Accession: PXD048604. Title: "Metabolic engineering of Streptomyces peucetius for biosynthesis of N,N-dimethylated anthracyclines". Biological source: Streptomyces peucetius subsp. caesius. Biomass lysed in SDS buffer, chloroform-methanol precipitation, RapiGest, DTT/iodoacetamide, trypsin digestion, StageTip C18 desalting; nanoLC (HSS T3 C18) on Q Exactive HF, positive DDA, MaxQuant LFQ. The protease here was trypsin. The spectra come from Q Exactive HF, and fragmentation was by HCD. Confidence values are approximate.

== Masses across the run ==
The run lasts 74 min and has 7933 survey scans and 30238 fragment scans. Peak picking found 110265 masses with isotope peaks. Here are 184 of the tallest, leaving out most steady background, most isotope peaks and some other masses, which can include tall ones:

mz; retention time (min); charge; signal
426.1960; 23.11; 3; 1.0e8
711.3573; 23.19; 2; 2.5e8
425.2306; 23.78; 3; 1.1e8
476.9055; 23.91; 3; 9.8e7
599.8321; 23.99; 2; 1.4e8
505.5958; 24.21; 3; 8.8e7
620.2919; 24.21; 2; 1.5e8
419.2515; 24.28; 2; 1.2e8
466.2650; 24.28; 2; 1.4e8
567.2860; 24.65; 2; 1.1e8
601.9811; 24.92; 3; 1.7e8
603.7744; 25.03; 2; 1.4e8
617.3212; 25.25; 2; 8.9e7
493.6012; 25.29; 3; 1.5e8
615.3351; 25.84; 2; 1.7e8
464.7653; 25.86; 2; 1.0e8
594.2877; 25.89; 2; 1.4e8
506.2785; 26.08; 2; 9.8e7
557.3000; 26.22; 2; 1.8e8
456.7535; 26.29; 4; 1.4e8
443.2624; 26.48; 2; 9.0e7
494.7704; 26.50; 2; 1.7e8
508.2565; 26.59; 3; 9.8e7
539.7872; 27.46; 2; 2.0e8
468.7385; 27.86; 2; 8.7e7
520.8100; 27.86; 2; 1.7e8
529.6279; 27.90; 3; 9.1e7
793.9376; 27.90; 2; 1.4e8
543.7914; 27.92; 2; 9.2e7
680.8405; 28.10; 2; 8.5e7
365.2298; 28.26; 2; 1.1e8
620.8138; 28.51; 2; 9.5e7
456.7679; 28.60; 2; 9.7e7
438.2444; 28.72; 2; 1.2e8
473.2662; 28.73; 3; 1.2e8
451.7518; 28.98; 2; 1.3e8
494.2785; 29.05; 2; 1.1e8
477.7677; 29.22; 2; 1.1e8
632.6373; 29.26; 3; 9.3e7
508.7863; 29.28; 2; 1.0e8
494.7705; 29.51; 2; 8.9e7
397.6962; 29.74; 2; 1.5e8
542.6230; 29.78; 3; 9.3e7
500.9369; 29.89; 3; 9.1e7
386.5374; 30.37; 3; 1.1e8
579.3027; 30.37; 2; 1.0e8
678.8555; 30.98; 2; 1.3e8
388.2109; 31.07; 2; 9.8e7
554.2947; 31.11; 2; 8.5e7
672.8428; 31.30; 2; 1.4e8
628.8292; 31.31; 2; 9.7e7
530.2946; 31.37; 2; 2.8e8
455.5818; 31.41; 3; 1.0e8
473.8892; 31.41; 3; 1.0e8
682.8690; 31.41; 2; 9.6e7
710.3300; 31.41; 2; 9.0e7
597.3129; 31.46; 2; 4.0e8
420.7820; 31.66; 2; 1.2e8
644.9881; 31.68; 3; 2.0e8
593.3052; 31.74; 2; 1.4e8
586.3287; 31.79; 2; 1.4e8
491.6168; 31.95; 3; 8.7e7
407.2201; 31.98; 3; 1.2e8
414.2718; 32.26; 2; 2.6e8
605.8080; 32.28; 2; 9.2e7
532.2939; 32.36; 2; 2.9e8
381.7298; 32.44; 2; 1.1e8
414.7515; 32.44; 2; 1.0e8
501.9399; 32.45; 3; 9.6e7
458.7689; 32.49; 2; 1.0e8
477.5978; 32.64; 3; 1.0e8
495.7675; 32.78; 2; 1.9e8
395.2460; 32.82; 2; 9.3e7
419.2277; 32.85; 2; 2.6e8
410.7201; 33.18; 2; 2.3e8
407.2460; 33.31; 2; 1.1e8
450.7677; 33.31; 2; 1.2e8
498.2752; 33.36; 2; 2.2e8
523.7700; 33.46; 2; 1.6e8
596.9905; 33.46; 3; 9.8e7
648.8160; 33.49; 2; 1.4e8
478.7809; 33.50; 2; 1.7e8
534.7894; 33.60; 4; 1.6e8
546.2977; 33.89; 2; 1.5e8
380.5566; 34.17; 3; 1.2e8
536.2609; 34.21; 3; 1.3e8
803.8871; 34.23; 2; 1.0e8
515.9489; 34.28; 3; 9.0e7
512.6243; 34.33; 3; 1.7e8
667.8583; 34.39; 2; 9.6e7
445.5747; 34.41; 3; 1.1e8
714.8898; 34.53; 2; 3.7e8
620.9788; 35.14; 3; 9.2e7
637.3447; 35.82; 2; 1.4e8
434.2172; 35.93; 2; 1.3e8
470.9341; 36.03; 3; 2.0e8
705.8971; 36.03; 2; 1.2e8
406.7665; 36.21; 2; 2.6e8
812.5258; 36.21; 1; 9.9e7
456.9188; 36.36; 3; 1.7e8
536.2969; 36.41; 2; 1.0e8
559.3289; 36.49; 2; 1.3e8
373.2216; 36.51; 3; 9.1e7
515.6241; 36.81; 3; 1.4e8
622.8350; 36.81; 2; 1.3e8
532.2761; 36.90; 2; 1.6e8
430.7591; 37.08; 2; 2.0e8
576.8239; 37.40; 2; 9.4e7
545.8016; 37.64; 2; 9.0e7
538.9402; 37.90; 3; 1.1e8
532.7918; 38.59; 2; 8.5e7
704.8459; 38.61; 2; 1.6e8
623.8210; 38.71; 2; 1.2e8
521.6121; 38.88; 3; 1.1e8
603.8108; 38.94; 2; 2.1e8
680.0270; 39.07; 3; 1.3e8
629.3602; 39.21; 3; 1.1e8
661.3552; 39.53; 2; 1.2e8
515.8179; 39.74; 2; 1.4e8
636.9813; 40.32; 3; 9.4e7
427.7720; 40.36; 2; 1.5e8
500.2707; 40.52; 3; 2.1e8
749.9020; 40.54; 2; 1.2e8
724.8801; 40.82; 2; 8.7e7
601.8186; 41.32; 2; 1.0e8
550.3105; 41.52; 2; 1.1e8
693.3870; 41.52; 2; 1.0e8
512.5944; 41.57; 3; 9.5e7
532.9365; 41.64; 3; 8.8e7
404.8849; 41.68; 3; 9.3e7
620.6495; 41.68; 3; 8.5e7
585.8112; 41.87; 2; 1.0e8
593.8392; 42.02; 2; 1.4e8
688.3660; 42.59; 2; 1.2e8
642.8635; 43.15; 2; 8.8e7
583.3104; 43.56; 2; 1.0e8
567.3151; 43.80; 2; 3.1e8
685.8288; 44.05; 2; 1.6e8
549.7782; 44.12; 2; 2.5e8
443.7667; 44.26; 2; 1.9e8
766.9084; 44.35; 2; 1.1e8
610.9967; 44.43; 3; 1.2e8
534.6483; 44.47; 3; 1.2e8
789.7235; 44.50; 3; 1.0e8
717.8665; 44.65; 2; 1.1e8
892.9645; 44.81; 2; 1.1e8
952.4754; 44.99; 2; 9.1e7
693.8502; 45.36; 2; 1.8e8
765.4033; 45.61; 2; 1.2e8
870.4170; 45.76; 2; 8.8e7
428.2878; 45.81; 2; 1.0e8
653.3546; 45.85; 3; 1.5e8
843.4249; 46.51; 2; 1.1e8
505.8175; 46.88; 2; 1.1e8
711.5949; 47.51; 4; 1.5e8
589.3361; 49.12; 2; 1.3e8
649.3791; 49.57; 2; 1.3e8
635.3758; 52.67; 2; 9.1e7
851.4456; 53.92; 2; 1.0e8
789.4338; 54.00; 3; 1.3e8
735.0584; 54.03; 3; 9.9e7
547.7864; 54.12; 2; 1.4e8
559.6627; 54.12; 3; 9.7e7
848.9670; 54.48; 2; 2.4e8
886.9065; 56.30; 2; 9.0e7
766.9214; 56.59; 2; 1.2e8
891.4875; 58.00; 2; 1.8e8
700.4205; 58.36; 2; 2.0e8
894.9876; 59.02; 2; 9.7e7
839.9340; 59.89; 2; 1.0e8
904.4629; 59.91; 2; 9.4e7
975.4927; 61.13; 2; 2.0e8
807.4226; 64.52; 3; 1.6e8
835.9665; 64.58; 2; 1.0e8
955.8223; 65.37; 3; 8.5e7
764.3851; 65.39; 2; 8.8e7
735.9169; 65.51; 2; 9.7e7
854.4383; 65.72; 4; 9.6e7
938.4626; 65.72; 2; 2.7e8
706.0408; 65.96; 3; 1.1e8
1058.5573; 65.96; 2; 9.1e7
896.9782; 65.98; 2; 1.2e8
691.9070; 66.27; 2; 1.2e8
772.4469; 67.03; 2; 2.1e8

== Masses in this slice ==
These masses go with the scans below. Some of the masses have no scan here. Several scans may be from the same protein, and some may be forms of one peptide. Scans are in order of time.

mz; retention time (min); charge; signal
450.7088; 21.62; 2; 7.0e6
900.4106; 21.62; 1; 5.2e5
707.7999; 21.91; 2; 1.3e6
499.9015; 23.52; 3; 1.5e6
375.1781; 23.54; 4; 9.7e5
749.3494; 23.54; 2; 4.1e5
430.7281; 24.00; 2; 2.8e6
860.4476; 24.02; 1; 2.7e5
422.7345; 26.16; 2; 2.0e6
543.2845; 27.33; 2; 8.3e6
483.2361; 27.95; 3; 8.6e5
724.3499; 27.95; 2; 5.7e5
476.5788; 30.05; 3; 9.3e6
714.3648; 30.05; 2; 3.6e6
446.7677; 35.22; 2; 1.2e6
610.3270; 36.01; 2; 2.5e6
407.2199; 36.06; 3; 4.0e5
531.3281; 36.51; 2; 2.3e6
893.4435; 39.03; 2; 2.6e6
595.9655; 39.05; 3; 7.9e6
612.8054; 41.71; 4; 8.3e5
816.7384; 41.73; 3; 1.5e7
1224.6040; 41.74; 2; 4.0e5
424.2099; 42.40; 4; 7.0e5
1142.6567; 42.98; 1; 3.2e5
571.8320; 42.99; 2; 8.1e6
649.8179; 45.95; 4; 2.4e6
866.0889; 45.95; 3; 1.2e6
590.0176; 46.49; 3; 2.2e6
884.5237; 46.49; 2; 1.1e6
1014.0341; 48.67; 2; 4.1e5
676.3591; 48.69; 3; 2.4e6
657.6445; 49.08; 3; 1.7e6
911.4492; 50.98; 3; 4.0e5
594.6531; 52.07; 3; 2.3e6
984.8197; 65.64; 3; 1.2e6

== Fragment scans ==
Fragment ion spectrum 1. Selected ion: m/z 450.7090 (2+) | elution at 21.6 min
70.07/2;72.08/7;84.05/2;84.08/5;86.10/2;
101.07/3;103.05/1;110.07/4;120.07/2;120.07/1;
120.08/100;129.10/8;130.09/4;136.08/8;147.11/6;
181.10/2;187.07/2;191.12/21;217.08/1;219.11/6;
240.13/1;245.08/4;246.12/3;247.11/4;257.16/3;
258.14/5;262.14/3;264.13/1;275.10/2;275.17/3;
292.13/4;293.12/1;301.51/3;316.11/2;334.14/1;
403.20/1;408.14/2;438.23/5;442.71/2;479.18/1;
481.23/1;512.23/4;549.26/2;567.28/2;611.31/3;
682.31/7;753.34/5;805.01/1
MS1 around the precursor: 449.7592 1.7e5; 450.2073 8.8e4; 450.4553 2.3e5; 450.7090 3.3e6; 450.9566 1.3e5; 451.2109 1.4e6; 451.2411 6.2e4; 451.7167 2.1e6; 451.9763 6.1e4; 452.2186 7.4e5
Matched peaks: y1 147.11, y2 275.17, y3 438.23, y4 567.28, y5 682.31, y6 753.34, b2 219.11, b3 334.14, y1-H2O 129.10, y1-NH3 130.09, y2-H2O 257.16, y2-NH3 258.14, y4-H2O 549.26, a2 191.12, int AD 187.07, int DE-CO 217.08, int DE 245.08, int YQ-CO 264.13, int EY-H2O 275.10, int YQ 292.13, int EY 293.12, int ADE 316.11, int DEY 408.14, int ADEY 479.18, imm. E-H2O 84.05, imm. K-NH3 84.08, imm. Q 101.07, imm. F 120.08, imm. Y 136.08
Shortlist:
- FADEYQK - 99%

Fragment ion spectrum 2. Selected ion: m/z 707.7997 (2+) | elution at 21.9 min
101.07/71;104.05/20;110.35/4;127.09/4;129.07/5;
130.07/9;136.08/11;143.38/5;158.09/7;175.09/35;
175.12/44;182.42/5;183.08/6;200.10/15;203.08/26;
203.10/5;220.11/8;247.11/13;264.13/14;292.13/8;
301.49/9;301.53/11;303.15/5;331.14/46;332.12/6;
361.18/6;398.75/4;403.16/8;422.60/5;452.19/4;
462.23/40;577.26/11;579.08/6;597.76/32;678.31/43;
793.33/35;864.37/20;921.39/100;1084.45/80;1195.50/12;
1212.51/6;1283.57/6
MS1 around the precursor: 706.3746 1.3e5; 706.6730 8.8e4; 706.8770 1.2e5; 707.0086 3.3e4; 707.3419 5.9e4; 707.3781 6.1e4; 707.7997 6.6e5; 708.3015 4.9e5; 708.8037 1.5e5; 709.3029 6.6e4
Matched peaks: y1 175.12, y3 361.18, y4 462.23, y5 577.26, y6 678.31, y7 793.33, y8 864.37, y9 921.39, y10 1084.45, y11 1212.51, b2 203.08, b3 331.14, y1-NH3 158.09, y11-NH3 1195.50, y11-H2O^2 597.76, a2 175.09, a3 303.15, int GA 129.07, int AQ 200.10, int QY-CO 264.13, int QY 292.13, imm. Q 101.07, imm. M 104.05, imm. Y 136.08
Shortlist:
- MAQYGADTDTADR - 99%

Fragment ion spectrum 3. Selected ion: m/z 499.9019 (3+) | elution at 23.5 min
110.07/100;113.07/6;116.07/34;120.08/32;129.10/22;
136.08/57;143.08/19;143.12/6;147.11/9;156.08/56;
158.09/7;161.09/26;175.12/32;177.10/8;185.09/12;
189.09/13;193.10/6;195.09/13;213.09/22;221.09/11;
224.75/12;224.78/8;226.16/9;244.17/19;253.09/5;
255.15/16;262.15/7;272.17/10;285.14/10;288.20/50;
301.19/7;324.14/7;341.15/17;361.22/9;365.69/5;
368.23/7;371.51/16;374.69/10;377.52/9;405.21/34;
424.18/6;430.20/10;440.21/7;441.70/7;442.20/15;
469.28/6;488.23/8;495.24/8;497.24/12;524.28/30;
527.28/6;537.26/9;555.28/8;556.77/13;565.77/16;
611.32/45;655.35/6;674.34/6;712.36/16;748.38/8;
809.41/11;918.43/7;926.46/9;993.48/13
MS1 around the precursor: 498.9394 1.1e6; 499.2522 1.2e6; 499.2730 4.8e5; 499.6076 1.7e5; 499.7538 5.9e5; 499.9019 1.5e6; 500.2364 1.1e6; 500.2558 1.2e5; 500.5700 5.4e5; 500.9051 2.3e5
Matched peaks: y1 175.12, y2 262.15, y3 361.22, y4 524.28, y5 611.32, y6 748.38, y6^2 374.69, y9 993.48, y9^2 497.24, y10^2 565.77, y10^3 377.52, b2 221.09, y1-NH3 158.09, y6-H2O^2 365.69, y10-H2O^2 556.77, a2 193.10, int TS-CO 161.09, int TS 189.09, int HG 195.09, int FH 285.14, imm. H 110.07, imm. F 120.08, imm. Y 136.08
Shortlist:
- YGFHGTSHSYVSR - 99%

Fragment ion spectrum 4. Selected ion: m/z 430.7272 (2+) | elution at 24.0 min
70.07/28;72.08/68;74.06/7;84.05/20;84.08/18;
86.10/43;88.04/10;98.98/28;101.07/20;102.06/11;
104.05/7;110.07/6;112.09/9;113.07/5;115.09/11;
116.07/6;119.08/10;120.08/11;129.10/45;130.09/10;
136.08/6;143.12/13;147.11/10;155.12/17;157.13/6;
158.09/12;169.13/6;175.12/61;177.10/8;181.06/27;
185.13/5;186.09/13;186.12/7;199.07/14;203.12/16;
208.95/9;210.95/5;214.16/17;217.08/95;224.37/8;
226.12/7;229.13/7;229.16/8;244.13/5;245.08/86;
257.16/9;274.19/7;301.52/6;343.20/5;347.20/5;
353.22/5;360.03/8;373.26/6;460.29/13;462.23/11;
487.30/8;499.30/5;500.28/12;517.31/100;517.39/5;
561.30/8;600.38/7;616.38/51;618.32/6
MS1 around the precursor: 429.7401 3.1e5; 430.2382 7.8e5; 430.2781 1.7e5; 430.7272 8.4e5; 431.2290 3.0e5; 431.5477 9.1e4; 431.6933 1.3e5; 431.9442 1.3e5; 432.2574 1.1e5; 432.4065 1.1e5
Matched peaks: y1 175.12, y2 274.19, y3 373.26, y4 460.29, y5 517.31, y6 616.38, b2 245.08, y1-NH3 158.09, y2-NH3 257.16, y5-H2O 499.30, y5-NH3 500.28, a1 88.04, a2 217.08, int VGS-H2O 226.12, int VGS 244.13, int VGSV 343.20, imm. V 72.08, imm. E-H2O 84.05, imm. E 102.06, imm. R-NH3 112.09
Shortlist:
- DEVGSVVR - 99%

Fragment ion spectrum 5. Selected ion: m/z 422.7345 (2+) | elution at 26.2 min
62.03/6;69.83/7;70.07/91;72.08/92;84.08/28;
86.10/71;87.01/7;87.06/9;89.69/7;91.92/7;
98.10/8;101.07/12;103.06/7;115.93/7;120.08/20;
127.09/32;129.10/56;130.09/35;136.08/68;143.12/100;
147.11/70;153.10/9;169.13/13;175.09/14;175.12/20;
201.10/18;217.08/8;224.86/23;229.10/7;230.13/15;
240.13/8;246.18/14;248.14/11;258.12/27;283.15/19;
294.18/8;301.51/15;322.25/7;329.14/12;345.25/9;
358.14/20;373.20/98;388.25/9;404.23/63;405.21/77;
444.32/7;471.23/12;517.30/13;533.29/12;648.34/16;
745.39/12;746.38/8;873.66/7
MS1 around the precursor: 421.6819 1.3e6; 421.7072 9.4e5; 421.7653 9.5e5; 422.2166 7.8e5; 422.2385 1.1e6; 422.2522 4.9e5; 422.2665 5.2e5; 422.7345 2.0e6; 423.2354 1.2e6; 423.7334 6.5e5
Matched peaks: y1 147.11, y3 388.25, y4 517.30, y5 648.34, y6 745.39, y6^2 373.20, y1-H2O 129.10, y1-NH3 130.09, a2 169.13, int PME 358.14, int PMEI 471.23, imm. P 70.07, imm. V 72.08, imm. K-NH3 84.08, imm. L/I 86.10, imm. Q 101.07
Shortlist:
- VPMEIQK - 98%

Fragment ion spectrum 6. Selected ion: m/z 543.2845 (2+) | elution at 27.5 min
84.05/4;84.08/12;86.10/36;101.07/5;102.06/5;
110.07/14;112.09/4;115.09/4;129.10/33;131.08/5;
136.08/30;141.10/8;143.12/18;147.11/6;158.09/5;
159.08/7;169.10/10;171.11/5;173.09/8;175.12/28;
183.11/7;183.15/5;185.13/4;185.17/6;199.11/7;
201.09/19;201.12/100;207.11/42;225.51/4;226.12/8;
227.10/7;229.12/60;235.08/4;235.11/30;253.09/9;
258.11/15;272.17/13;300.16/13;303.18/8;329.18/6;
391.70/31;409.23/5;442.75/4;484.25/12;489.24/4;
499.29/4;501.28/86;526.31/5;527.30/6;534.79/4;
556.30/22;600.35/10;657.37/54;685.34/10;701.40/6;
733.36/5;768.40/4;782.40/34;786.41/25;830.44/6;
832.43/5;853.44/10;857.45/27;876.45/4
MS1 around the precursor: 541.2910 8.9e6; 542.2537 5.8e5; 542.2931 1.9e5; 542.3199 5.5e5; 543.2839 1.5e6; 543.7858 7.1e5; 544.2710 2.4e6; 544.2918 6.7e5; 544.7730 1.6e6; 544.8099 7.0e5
Matched peaks: y1 175.12, y4 501.28, y5 600.35, y6 657.37, y7 786.41, y8 857.45, b2 229.12, b3 300.16, y1-NH3 158.09, y4-NH3 484.25, y7-H2O 768.40, a2 201.12, int LA 185.13, int PQ 226.12, int AEG 258.11, imm. E-H2O 84.05, imm. L/I 86.10, imm. Q 101.07, imm. E 102.06, imm. R-NH3 112.09
Shortlist:
- DLAEGVPQTR - 99%

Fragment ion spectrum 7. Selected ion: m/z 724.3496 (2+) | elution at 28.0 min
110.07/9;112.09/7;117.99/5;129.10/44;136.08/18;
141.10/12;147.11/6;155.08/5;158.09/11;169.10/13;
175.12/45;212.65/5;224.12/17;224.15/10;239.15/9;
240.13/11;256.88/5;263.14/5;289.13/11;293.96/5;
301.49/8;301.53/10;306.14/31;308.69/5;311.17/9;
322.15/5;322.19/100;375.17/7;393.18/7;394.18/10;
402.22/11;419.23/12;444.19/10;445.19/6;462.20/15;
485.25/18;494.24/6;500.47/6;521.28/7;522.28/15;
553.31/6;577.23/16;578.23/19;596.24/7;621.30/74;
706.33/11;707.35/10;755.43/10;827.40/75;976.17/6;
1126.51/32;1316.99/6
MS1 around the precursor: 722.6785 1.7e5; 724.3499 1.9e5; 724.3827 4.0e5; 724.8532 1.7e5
Matched peaks: y1 175.12, y2 322.19, y5 621.30, b4 485.25, b7 827.40, b10 1126.51, y1-NH3 158.09, b2-NH3 239.15, imm. R-NH3 112.09
Shortlist:
- VRNDQVDPSDFR - 90%

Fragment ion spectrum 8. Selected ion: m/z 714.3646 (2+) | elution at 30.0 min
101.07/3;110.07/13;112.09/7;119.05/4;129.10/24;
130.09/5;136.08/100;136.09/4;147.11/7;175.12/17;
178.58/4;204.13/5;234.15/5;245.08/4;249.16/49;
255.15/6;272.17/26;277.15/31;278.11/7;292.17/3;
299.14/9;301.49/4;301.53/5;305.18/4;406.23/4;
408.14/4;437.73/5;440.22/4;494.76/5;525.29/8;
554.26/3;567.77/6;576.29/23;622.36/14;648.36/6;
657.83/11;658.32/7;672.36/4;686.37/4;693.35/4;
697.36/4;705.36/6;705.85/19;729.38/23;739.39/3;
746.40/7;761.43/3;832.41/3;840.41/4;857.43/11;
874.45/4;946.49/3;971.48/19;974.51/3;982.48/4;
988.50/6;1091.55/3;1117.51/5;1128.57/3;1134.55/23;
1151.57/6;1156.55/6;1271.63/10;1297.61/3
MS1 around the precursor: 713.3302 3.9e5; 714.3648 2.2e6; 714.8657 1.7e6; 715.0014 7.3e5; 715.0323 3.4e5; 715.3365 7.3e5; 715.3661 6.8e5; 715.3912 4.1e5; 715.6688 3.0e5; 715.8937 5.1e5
Matched peaks: y1 175.12, y2 272.17, y6 746.40, y7 874.45, y7^2 437.73, y8 988.50, y8^2 494.76, y9 1151.57, y9^2 576.29, y10^2 657.83, b2 277.15, b3 440.22, b4 554.26, b9 1156.55, y2-NH3 255.15, y4-NH3 525.29, y5-NH3 672.36, y6-NH3 729.38, y7-NH3 857.43, y8-NH3 971.48, y9-NH3 1134.55, y9-NH3^2 567.77, y10-NH3 1297.61, a2 249.16, parent-H2O^2 705.36, parent-NH3^2 705.85, int YN 278.11, imm. Q 101.07, imm. R-NH3 112.09, imm. Y 136.08
Shortlist:
- LYYNQGFNRPR - 99%

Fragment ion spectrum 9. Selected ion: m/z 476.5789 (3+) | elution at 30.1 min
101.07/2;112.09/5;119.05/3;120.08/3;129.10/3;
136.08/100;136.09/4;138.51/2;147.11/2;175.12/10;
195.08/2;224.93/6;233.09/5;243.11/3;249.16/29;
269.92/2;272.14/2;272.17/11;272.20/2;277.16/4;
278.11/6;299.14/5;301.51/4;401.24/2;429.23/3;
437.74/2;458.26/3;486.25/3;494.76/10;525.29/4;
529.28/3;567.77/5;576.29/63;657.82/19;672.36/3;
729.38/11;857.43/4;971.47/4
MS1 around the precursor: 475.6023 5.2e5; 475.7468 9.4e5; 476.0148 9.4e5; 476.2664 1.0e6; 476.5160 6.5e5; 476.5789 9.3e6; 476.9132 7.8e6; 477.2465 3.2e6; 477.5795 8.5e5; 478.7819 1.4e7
The same neutral mass as scan 8, at another charge and at about the same time. Recurring here: scan 8's b2, y1, y2, y7^2, y8^2, y9^2 and y10^2.
Matched peaks: y1 175.12, y2 272.17, y7^2 437.74, y8^2 494.76, y9^2 576.29, y10^2 657.82, b2 277.16, y4-NH3 525.29, y5-NH3 672.36, y6-NH3 729.38, y7-NH3 857.43, y7-NH3^2 429.23, y9-NH3^2 567.77, a2 249.16, int NQ 243.11, int YN 278.11, imm. Q 101.07, imm. R-NH3 112.09, imm. F 120.08, imm. Y 136.08
Shortlist:
- LYYNQGFNRPR - 99%

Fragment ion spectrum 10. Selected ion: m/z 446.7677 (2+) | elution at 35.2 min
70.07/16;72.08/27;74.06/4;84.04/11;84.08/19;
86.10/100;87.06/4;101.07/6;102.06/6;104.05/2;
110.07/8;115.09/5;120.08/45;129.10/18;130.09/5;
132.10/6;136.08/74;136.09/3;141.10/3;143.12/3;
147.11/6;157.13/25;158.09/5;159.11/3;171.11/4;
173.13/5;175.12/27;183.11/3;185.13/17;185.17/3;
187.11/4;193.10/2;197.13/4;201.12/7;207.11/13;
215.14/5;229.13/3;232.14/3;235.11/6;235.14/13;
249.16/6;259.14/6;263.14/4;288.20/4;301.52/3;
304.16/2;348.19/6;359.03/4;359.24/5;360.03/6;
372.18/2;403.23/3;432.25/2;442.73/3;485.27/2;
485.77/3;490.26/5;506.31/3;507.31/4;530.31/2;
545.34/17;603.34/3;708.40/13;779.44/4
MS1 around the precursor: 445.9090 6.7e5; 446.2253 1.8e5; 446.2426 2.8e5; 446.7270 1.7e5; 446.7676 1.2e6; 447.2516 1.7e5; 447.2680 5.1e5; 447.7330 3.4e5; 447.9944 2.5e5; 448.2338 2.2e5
Matched peaks: y1 175.12, y5 545.34, y6 708.40, y7 779.44, b2 185.13, b3 348.19, y1-NH3 158.09, y2-NH3 259.14, a2 157.13, int GI-CO 143.12, int GI 171.11, int IT-H2O 197.13, int AY-CO 207.11, int IT 215.14, int AY 235.11, int YV-CO 235.14, int YV 263.14, imm. V 72.08, imm. T 74.06, imm. L/I 86.10, imm. Y 136.08
Shortlist:
- LAYVGITR - 45%
- anything else - 55%

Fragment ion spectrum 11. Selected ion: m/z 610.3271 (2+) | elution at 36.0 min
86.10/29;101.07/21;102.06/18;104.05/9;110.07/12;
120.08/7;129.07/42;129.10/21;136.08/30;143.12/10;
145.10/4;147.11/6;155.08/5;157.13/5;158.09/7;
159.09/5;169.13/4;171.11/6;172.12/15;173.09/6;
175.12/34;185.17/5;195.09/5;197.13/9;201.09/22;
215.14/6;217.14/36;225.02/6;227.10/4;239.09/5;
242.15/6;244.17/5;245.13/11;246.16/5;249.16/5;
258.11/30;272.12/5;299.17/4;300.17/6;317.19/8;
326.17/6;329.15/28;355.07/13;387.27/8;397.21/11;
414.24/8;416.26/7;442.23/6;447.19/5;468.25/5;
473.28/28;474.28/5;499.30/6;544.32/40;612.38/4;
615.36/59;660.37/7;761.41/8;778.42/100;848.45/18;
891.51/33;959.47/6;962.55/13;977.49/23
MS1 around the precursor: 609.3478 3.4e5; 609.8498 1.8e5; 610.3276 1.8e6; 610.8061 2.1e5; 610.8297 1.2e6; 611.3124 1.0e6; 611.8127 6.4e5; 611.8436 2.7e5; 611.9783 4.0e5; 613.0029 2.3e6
Matched peaks: y1 175.12, y2 246.16, y3 317.19, y4 416.26, y5 473.28, y6 544.32, y7 615.36, y8 778.42, y9 891.51, y10 962.55, b2 129.07, b3 258.11, b4 329.15, b5 442.23, y1-NH3 158.09, y3-NH3 300.17, a2 101.07, a5 414.24, int VA-CO 143.12, int VA 171.11, int AE-CO 173.09, int AE 201.09, int VAA 242.15, int AEA 272.12, int AAGV 299.17, imm. L/I 86.10, imm. E 102.06, imm. Y 136.08
Shortlist:
- GAEALYAAGVAAR - 99%

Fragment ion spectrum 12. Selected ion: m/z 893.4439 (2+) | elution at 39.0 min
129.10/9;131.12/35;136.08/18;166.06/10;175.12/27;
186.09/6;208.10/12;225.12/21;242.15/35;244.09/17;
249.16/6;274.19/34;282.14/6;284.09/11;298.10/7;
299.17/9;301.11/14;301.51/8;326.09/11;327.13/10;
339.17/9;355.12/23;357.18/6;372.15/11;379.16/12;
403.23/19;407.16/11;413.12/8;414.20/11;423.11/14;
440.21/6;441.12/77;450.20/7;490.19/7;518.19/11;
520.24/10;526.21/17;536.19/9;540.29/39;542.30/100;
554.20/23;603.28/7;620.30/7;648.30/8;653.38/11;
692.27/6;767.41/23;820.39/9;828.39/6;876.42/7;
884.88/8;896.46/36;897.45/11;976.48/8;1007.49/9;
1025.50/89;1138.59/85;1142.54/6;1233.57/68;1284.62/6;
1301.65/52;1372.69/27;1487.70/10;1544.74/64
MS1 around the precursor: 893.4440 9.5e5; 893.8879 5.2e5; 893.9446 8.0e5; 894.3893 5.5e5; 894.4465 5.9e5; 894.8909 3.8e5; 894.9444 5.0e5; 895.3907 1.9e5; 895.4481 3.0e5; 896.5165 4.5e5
Matched peaks: y1 175.12, y2 274.19, y3 403.23, y4 540.29, y5 653.38, y6 767.41, y7 896.46, y8 1025.50, y9 1138.59, y10 1301.65, y11 1372.69, y12 1487.70, y13 1544.74, b2 242.15, b3 299.17, b4 414.20, b6 648.30, y8-H2O 1007.49, y10-NH3 1284.62, y14-NH3^2 828.39, b2-NH3 225.12, b3-NH3 282.14, int QG 186.09, int EN 244.09, int QGD 301.11, int ENI-H2O 339.17, int ENI 357.18, int QGDA 372.15, int GDAY 407.16, imm. Y 136.08
Shortlist:
- LQGDAYIEENIHEVR - 99%

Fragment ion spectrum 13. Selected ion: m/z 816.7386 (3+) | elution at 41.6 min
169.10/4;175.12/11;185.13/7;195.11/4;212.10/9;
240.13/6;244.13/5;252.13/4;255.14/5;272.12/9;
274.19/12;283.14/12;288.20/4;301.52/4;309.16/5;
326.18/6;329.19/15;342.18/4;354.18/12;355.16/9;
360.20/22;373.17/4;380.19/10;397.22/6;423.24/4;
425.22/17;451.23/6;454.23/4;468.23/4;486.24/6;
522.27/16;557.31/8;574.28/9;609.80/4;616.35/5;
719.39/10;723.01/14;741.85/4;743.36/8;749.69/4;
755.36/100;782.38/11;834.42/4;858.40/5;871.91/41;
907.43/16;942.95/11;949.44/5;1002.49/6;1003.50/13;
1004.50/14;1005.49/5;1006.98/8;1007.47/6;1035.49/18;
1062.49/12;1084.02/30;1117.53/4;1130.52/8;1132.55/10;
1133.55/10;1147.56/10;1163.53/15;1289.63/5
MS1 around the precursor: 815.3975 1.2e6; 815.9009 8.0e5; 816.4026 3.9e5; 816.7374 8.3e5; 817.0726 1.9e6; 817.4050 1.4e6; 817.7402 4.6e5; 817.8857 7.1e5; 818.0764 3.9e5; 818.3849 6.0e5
Matched peaks: y1 175.12, y3 329.19, y6 719.39, y6^2 360.20, y7 834.42, y10 1147.56, y10^2 574.28, y11^2 609.80, y13^2 741.85, y15^2 871.91, y16^2 907.43, y17^2 942.95, y19^2 1006.98, y20^2 1035.49, y21^2 1084.02, y21^3 723.01, y22^2 1132.55, y22^3 755.36, b2 185.13, y10-NH3 1130.52, int PGG 212.10, int AAP 240.13, int PPG 252.13, int PGGA 283.14, int PPGG 309.16, int PGGAA 354.18, int PPGGA 380.19, int PGGAAA 425.22, int PPGGAA 451.23
Shortlist:
- IAPPGGAAAPYYTAPSEDFSRPGR - 99%

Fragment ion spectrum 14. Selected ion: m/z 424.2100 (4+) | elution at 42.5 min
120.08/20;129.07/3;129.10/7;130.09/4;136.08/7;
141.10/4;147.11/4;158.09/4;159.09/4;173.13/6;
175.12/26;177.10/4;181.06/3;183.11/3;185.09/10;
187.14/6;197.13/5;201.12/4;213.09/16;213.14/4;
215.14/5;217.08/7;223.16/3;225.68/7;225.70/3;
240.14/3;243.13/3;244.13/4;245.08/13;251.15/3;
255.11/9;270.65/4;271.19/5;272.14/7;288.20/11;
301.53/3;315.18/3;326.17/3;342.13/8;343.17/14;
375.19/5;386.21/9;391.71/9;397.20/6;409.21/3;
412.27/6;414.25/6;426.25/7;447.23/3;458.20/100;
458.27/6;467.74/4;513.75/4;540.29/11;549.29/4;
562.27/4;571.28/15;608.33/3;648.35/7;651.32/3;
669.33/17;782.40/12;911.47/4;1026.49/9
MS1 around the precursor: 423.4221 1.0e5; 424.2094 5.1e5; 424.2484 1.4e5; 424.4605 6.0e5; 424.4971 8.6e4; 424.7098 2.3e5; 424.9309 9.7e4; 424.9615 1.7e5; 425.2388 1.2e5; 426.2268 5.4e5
Matched peaks: y1 175.12, y2 288.20, y3^2 213.14, y4 540.29, y4^2 270.65, y5 669.33, y6^2 391.71, y7 911.47, y8 1026.49, y8^2 513.75, y9^2 562.27, y9^3 375.19, b2 272.14, b3 343.17, b4 458.20, b5 571.28, y1-NH3 158.09, y5-H2O 651.32, y5-H2O^2 326.17, y7-H2O^2 447.23, b2-NH3 255.11, a3 315.18, int PD-CO 185.09, int PD 213.09, int EL-CO 215.14, int DE-CO 217.08, int HL-CO 223.16, int EL 243.13, int DE 245.08, int HL 251.15, int PDE 342.13
Shortlist:
- DRADIPDELEDHLR - 99%

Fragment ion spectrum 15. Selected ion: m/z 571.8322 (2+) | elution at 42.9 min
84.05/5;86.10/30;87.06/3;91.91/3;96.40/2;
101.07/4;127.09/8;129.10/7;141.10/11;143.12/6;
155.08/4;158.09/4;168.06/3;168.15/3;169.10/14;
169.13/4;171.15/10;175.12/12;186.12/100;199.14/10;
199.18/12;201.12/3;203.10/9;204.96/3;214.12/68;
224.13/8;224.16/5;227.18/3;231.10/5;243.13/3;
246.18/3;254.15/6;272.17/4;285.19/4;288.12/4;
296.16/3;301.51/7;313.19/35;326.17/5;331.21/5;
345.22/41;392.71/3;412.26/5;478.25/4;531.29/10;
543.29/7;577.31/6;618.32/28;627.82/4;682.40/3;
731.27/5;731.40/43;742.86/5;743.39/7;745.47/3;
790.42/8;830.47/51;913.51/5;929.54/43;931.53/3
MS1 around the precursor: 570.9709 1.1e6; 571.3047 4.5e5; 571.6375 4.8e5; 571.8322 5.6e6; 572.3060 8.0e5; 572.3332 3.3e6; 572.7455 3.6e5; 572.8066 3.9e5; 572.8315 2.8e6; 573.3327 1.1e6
Matched peaks: y1 175.12, y3 345.22, y5 531.29, y6 618.32, y7 731.40, y8 830.47, y9 929.54, b2 214.12, b3 313.19, b4 412.26, y1-NH3 158.09, b3-NH3 296.16, a1 87.06, a2 186.12, a3 285.19, int VV-CO 171.15, int VV 199.14, int LS 201.12, imm. L/I 86.10
Shortlist:
- NVVVLSADGLR - 99%

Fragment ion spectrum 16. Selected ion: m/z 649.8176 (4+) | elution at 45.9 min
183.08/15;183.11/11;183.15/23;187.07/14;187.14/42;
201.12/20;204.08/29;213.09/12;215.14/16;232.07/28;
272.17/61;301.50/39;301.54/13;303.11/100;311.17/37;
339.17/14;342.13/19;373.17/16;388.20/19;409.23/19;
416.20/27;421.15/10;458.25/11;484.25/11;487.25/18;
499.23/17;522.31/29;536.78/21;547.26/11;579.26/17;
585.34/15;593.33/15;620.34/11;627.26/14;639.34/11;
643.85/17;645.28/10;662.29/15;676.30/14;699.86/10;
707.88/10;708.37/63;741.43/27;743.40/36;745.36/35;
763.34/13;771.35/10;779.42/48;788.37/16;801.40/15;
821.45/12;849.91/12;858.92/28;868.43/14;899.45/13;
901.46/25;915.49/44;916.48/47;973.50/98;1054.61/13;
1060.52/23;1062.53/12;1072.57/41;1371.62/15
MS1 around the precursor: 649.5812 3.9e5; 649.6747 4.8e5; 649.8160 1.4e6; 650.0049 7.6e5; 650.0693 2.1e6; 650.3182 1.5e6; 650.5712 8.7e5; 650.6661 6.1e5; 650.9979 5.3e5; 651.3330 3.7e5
Matched peaks: y2 272.17, y3 409.23, y4 522.31, y6 708.37, y7 779.42, y8 916.48, y9 973.50, y9^2 487.25, y10 1072.57, y10^2 536.78, y11^2 593.33, y12^2 643.85, y15^2 801.40, y16^2 858.92, b2 232.07, b3 303.11, b4 416.20, b5 579.26, y8-NH3 899.45, y13-NH3^2 699.86, y16-H2O^2 849.91, b6-H2O 662.29, b7-H2O 763.34, a2 204.08, a4 388.20, int TV-H2O 183.11, int GE 187.07, int TL-CO 187.14, int TV 201.12, int TL 215.14, int TVDG 373.17
Shortlist:
- C(cam)AALYTTVDGEETLVGHAGELHPR - 99%

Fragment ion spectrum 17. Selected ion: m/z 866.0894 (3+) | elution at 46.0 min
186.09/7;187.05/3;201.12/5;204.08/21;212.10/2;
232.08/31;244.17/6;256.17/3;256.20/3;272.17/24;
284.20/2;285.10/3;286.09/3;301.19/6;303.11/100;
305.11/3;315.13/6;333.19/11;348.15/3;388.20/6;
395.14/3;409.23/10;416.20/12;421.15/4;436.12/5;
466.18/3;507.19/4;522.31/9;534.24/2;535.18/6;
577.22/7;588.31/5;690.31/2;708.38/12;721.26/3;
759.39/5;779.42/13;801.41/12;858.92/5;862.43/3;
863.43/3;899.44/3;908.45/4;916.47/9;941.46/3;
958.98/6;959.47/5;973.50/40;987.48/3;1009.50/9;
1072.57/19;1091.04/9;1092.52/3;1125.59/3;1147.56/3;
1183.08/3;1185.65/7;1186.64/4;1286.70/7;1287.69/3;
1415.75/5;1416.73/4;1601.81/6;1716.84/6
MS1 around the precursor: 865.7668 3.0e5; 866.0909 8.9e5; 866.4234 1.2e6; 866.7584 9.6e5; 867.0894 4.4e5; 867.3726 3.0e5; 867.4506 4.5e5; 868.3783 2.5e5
Same neutral mass as scan 16, at another charge and at about the same time. The peaks in common include scan 16's y4, y6, y7, y8, y9, y10, y15^2 and y16^2.
Matched peaks: y2 272.17, y3 409.23, y4 522.31, y6 708.38, y7 779.42, y8 916.47, y9 973.50, y10 1072.57, y11 1185.65, y12 1286.70, y13 1415.75, y15 1601.81, y15^2 801.41, y16 1716.84, y16^2 858.92, y17^2 908.45, y18^2 958.98, y19^2 1009.50, y20^2 1091.04, b2 232.08, b3 303.11, b4 416.20, y8-NH3 899.44, b3-H2O 285.10, a2 204.08, a4 388.20, int TV 201.12, int AAL 256.17
Shortlist:
- C(cam)AALYTTVDGEETLVGHAGELHPR - 99%

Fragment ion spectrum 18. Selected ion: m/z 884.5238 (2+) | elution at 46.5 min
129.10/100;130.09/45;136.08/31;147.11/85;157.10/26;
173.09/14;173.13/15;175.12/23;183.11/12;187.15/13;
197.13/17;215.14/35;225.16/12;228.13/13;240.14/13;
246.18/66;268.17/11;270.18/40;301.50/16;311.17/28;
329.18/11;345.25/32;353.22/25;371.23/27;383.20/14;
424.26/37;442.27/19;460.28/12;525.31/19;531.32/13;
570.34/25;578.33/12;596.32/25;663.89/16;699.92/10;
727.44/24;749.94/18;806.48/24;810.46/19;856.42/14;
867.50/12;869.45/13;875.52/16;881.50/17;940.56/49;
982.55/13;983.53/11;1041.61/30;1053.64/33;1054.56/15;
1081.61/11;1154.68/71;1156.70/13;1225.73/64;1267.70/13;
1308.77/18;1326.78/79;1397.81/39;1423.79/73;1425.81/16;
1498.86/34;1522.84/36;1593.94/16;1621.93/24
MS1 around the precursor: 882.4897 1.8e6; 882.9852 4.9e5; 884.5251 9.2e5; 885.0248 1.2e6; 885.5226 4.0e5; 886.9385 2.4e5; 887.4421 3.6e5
Matched peaks: y1 147.11, y2 246.18, y3 345.25, y4 460.28, y5 531.32, y7 727.44, y9 940.56, y10 1053.64, y11 1154.68, y12 1225.73, y13 1326.78, y13^2 663.89, y14 1397.81, y15 1498.86, y15^2 749.94, y16^2 806.48, b2 157.10, b3 270.18, b4 371.23, b5 442.27, b11 1041.61, b14 1308.77, b15 1423.79, b16 1522.84, b17 1621.93, y1-NH3 130.09, y16-H2O 1593.94, b4-H2O 353.22, b5-H2O 424.26, b6-H2O 525.31, b10-H2O 867.50, a2 129.10, parent-H2O^2 875.52, int TA 173.09, int LT-CO 187.15, int PV 197.13, int LT 215.14, int PVA 268.17, int PVAD 383.20
Shortlist:
- GVLTATATLGRPVADVVK - 99%

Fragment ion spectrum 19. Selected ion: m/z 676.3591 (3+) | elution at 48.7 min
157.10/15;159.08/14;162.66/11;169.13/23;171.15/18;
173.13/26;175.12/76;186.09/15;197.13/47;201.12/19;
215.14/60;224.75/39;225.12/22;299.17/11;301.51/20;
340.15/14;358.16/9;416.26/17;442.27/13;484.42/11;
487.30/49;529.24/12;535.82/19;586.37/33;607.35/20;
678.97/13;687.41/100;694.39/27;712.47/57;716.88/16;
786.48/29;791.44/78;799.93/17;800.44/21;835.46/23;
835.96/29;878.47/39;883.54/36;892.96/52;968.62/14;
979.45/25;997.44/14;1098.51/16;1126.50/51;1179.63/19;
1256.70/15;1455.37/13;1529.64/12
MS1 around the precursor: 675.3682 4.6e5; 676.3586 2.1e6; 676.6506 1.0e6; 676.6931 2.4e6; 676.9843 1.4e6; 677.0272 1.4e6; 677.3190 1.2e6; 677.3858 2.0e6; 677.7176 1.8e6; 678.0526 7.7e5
Matched peaks: y1 175.12, y3 416.26, y4 487.30, y5 586.37, y6 687.41, y7 786.48, y8 883.54, y8^2 442.27, y11 1256.70, y14^2 799.93, y15^2 835.46, y16^2 892.96, b3 358.16, b9 997.44, y14-NH3^2 791.44, b2-H2O 225.12, b3-H2O 340.15, b9-H2O 979.45, b10-H2O 1126.50, a2 215.14, int PV-CO 169.13, int VT-CO 173.13, int PV 197.13, int VT 201.12, y14^2 M+1 800.44, y15^2 M+1 835.96
Shortlist:
- ELDAGERPEFPVTVAIQR - 99%

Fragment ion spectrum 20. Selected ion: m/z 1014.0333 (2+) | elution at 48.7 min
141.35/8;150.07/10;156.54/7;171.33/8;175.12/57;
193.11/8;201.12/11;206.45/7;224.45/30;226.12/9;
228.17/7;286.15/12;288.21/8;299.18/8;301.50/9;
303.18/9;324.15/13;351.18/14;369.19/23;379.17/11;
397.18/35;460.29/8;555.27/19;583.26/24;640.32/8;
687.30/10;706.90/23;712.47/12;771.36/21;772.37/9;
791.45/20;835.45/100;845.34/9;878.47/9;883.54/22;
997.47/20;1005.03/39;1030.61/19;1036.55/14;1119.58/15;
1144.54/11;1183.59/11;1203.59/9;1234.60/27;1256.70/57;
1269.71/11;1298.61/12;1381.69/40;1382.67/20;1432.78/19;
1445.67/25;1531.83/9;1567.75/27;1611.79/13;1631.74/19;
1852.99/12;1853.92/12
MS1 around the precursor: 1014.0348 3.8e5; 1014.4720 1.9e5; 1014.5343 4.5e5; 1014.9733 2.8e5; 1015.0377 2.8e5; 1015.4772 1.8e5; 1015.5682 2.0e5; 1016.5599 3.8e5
The same neutral mass as scan 19, in a different charge state and at about the same time. Shared peaks include scan 19's y1, y8, y11 and y15^2.
Matched peaks: y1 175.12, y2 303.18, y8 883.54, y9 1030.61, y11 1256.70, y12^2 706.90, y15^2 835.45, b7 771.36, b9 997.47, b10 1144.54, b15 1611.79, y2-NH3 286.15, parent-H2O^2 1005.03
Shortlist:
- ELDAGERPEFPVTVAIQR - 90%

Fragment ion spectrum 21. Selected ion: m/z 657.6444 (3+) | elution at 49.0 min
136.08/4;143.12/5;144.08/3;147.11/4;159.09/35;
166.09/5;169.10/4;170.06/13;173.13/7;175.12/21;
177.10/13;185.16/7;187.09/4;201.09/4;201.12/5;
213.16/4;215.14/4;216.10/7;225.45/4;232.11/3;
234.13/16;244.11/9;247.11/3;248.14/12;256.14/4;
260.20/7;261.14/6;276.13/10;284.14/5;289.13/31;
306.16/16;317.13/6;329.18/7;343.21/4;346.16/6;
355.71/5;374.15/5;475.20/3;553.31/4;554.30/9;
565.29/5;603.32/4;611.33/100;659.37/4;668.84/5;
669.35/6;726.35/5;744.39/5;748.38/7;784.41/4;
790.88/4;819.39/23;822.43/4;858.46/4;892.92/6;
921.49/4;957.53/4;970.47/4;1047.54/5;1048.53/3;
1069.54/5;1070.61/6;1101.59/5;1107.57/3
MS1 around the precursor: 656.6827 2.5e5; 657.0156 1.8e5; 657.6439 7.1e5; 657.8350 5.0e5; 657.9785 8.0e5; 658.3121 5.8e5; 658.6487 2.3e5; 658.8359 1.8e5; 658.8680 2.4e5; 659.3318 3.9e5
Matched peaks: y1 175.12, y3 343.21, y5 554.30, y6^2 355.71, y10^2 611.33, y11^2 668.84, y12^2 726.35, y13^2 790.88, y14^2 819.39, y15^2 892.92, y7-NH3 822.43, y8-NH3 921.49, y9-NH3 1107.57, a2 306.16, int PA 169.10, int PW-CO 256.14, int PW 284.14, imm. W 159.09, y11^2 M+1 669.35
Shortlist:
- WFGEDDPWVERPNPAR - 99%

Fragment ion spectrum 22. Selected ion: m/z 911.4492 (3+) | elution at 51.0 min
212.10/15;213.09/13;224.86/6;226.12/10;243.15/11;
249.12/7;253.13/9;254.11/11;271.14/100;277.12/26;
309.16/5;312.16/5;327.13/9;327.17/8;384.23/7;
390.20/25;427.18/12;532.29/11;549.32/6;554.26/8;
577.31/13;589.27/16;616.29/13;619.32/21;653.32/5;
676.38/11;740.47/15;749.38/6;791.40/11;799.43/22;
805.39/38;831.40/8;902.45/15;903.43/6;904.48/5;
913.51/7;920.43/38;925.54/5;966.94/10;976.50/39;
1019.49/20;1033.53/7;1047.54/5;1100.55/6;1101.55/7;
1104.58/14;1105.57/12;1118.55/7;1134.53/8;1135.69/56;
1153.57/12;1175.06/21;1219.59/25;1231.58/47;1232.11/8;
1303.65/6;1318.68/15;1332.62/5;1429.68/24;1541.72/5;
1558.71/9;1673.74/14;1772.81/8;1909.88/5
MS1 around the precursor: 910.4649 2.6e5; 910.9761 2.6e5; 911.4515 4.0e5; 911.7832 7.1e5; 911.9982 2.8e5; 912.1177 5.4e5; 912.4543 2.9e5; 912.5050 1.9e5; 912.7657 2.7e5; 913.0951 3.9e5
Matched peaks: y5 532.29, y6 619.32, y7 805.39, y8 920.43, y9 1019.49, y10 1134.53, y11 1231.58, y11^2 616.29, y12 1332.62, y13 1429.68, y14 1558.71, y15 1673.74, y16 1772.81, y17 1909.88, y21^2 1175.06, b3 271.14, b4 384.23, b12 1303.65, b3-H2O 253.13, b3-NH3 254.11, b15-NH3^2 791.40, a3 243.15, int PD 213.09, int PQ 226.12, int PQT-H2O 309.16, int PDV 312.16, int PQT 327.17, int PDVD 427.18, int PQTLH 577.31, int PQTLHV 676.38
Shortlist:
- NGVLPQTLHVDEPTPDVDWSSGNVR - 99%

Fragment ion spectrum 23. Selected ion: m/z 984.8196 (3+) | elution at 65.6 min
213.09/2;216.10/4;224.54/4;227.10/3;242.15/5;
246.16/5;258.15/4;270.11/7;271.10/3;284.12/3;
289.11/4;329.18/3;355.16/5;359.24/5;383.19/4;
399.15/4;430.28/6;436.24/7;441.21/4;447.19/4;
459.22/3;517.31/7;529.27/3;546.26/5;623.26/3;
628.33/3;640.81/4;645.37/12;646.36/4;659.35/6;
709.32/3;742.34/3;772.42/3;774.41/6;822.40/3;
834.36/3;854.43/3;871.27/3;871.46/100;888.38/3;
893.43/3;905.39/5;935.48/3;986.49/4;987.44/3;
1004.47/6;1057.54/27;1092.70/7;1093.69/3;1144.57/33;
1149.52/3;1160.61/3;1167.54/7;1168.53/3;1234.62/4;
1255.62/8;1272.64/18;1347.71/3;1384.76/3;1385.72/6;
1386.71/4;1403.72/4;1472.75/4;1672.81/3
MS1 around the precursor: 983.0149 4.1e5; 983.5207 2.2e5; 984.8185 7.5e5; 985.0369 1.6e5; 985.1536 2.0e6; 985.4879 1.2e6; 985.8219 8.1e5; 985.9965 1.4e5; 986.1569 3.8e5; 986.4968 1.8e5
Matched peaks: y2 246.16, y3 359.24, y4 430.28, y5 517.31, y6 645.37, y7 774.41, y8 871.46, y8^2 436.24, y9 1057.54, y9^2 529.27, y10 1144.57, y11 1272.64, y12 1385.72, y13 1472.75, y15 1672.81, b3 258.15, b5 459.22, b8 742.34, b9 905.39, b10 1004.47, b11 1167.54, y8-NH3 854.43, y11-NH3 1255.62, b5-H2O 441.21, b9-NH3 888.38, b10-NH3 987.44, b11-H2O 1149.52, int PD 213.09, int QS 216.10, int PE 227.10, int IQ 242.15, int SSN-H2O 271.10, int PDA 284.12, int SSN 289.11, int SIQ 329.18, int PEQ 355.16, int PDAY 447.19, int PDAYV 546.26, int PDAYVY 709.32
Shortlist:
- AVSSNPDAYVYLAESIQSWPEQSALAR - 99%

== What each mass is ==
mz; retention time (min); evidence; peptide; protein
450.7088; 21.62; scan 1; FADEYQK; -
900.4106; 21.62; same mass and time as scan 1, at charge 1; FADEYQK; -
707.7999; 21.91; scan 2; MAQYGADTDTADR; Roadblock/LC7 domain-containing protein (A0ABY6I7D1)
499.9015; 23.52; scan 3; YGFHGTSHSYVSR; -
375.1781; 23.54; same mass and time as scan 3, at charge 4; YGFHGTSHSYVSR; -
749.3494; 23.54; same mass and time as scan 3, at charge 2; YGFHGTSHSYVSR; -
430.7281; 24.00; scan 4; DEVGSVVR; -
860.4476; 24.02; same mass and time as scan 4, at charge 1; DEVGSVVR; -
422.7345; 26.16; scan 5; VPMEIQK; mca
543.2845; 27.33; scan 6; DLAEGVPQTR; Roadblock/LC7 domain-containing protein (A0ABY6I7D1)
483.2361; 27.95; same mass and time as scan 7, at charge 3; VRNDQVDPSDFR; -
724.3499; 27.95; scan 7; VRNDQVDPSDFR; -
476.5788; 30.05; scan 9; LYYNQGFNRPR; mca
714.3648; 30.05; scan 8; LYYNQGFNRPR; mca
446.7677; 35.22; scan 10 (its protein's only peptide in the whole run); LAYVGITR (only a guess); pcrA, if the peptide is right (rests on one peptide)
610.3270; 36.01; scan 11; GAEALYAAGVAAR; -
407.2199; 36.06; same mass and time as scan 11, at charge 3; GAEALYAAGVAAR; -
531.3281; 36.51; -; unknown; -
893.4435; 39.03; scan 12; LQGDAYIEENIHEVR; mca
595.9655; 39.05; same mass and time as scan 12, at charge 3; LQGDAYIEENIHEVR; mca
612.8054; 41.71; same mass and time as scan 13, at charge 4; IAPPGGAAAPYYTAPSEDFSRPGR; -
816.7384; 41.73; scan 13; IAPPGGAAAPYYTAPSEDFSRPGR; -
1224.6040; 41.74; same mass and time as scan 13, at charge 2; IAPPGGAAAPYYTAPSEDFSRPGR; -
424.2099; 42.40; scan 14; DRADIPDELEDHLR; -
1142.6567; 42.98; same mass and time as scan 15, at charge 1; NVVVLSADGLR; Roadblock/LC7 domain-containing protein (A0ABY6I7D1)
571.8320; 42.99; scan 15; NVVVLSADGLR; Roadblock/LC7 domain-containing protein (A0ABY6I7D1)
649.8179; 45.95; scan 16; C(cam)AALYTTVDGEETLVGHAGELHPR; -
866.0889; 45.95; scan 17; C(cam)AALYTTVDGEETLVGHAGELHPR; -
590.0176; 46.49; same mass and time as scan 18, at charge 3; GVLTATATLGRPVADVVK; DUF4442 domain-containing protein (A0ABY6I1P2)
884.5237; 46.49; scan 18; GVLTATATLGRPVADVVK; DUF4442 domain-containing protein (A0ABY6I1P2)
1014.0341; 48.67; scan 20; ELDAGERPEFPVTVAIQR; DUF4442 domain-containing protein (A0ABY6I1P2)
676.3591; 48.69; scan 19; ELDAGERPEFPVTVAIQR; DUF4442 domain-containing protein (A0ABY6I1P2)
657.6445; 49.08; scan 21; WFGEDDPWVERPNPAR; -
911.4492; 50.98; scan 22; NGVLPQTLHVDEPTPDVDWSSGNVR; -
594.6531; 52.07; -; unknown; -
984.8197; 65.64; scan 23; AVSSNPDAYVYLAESIQSWPEQSALAR; -

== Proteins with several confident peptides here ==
- Scans 2, 6 and 15: 3 peptides of Roadblock/LC7 domain-containing protein (OGH68_12045, A0ABY6I7D1). These scans cover residues 17-50 of its 138 residues.
- Scans 5, 8, 9 and 12: 3 peptides of Mycothiol S-conjugate amidase (mca, A0ABY6IAR1). These scans cover residues 53-67, 178-188 and 255-261 of its 293 residues.
- Scans 18, 19 and 20: 2 peptides of DUF4442 domain-containing protein (OGH68_05030, A0ABY6I1P2). These scans cover residues 96-131 of its 150 residues.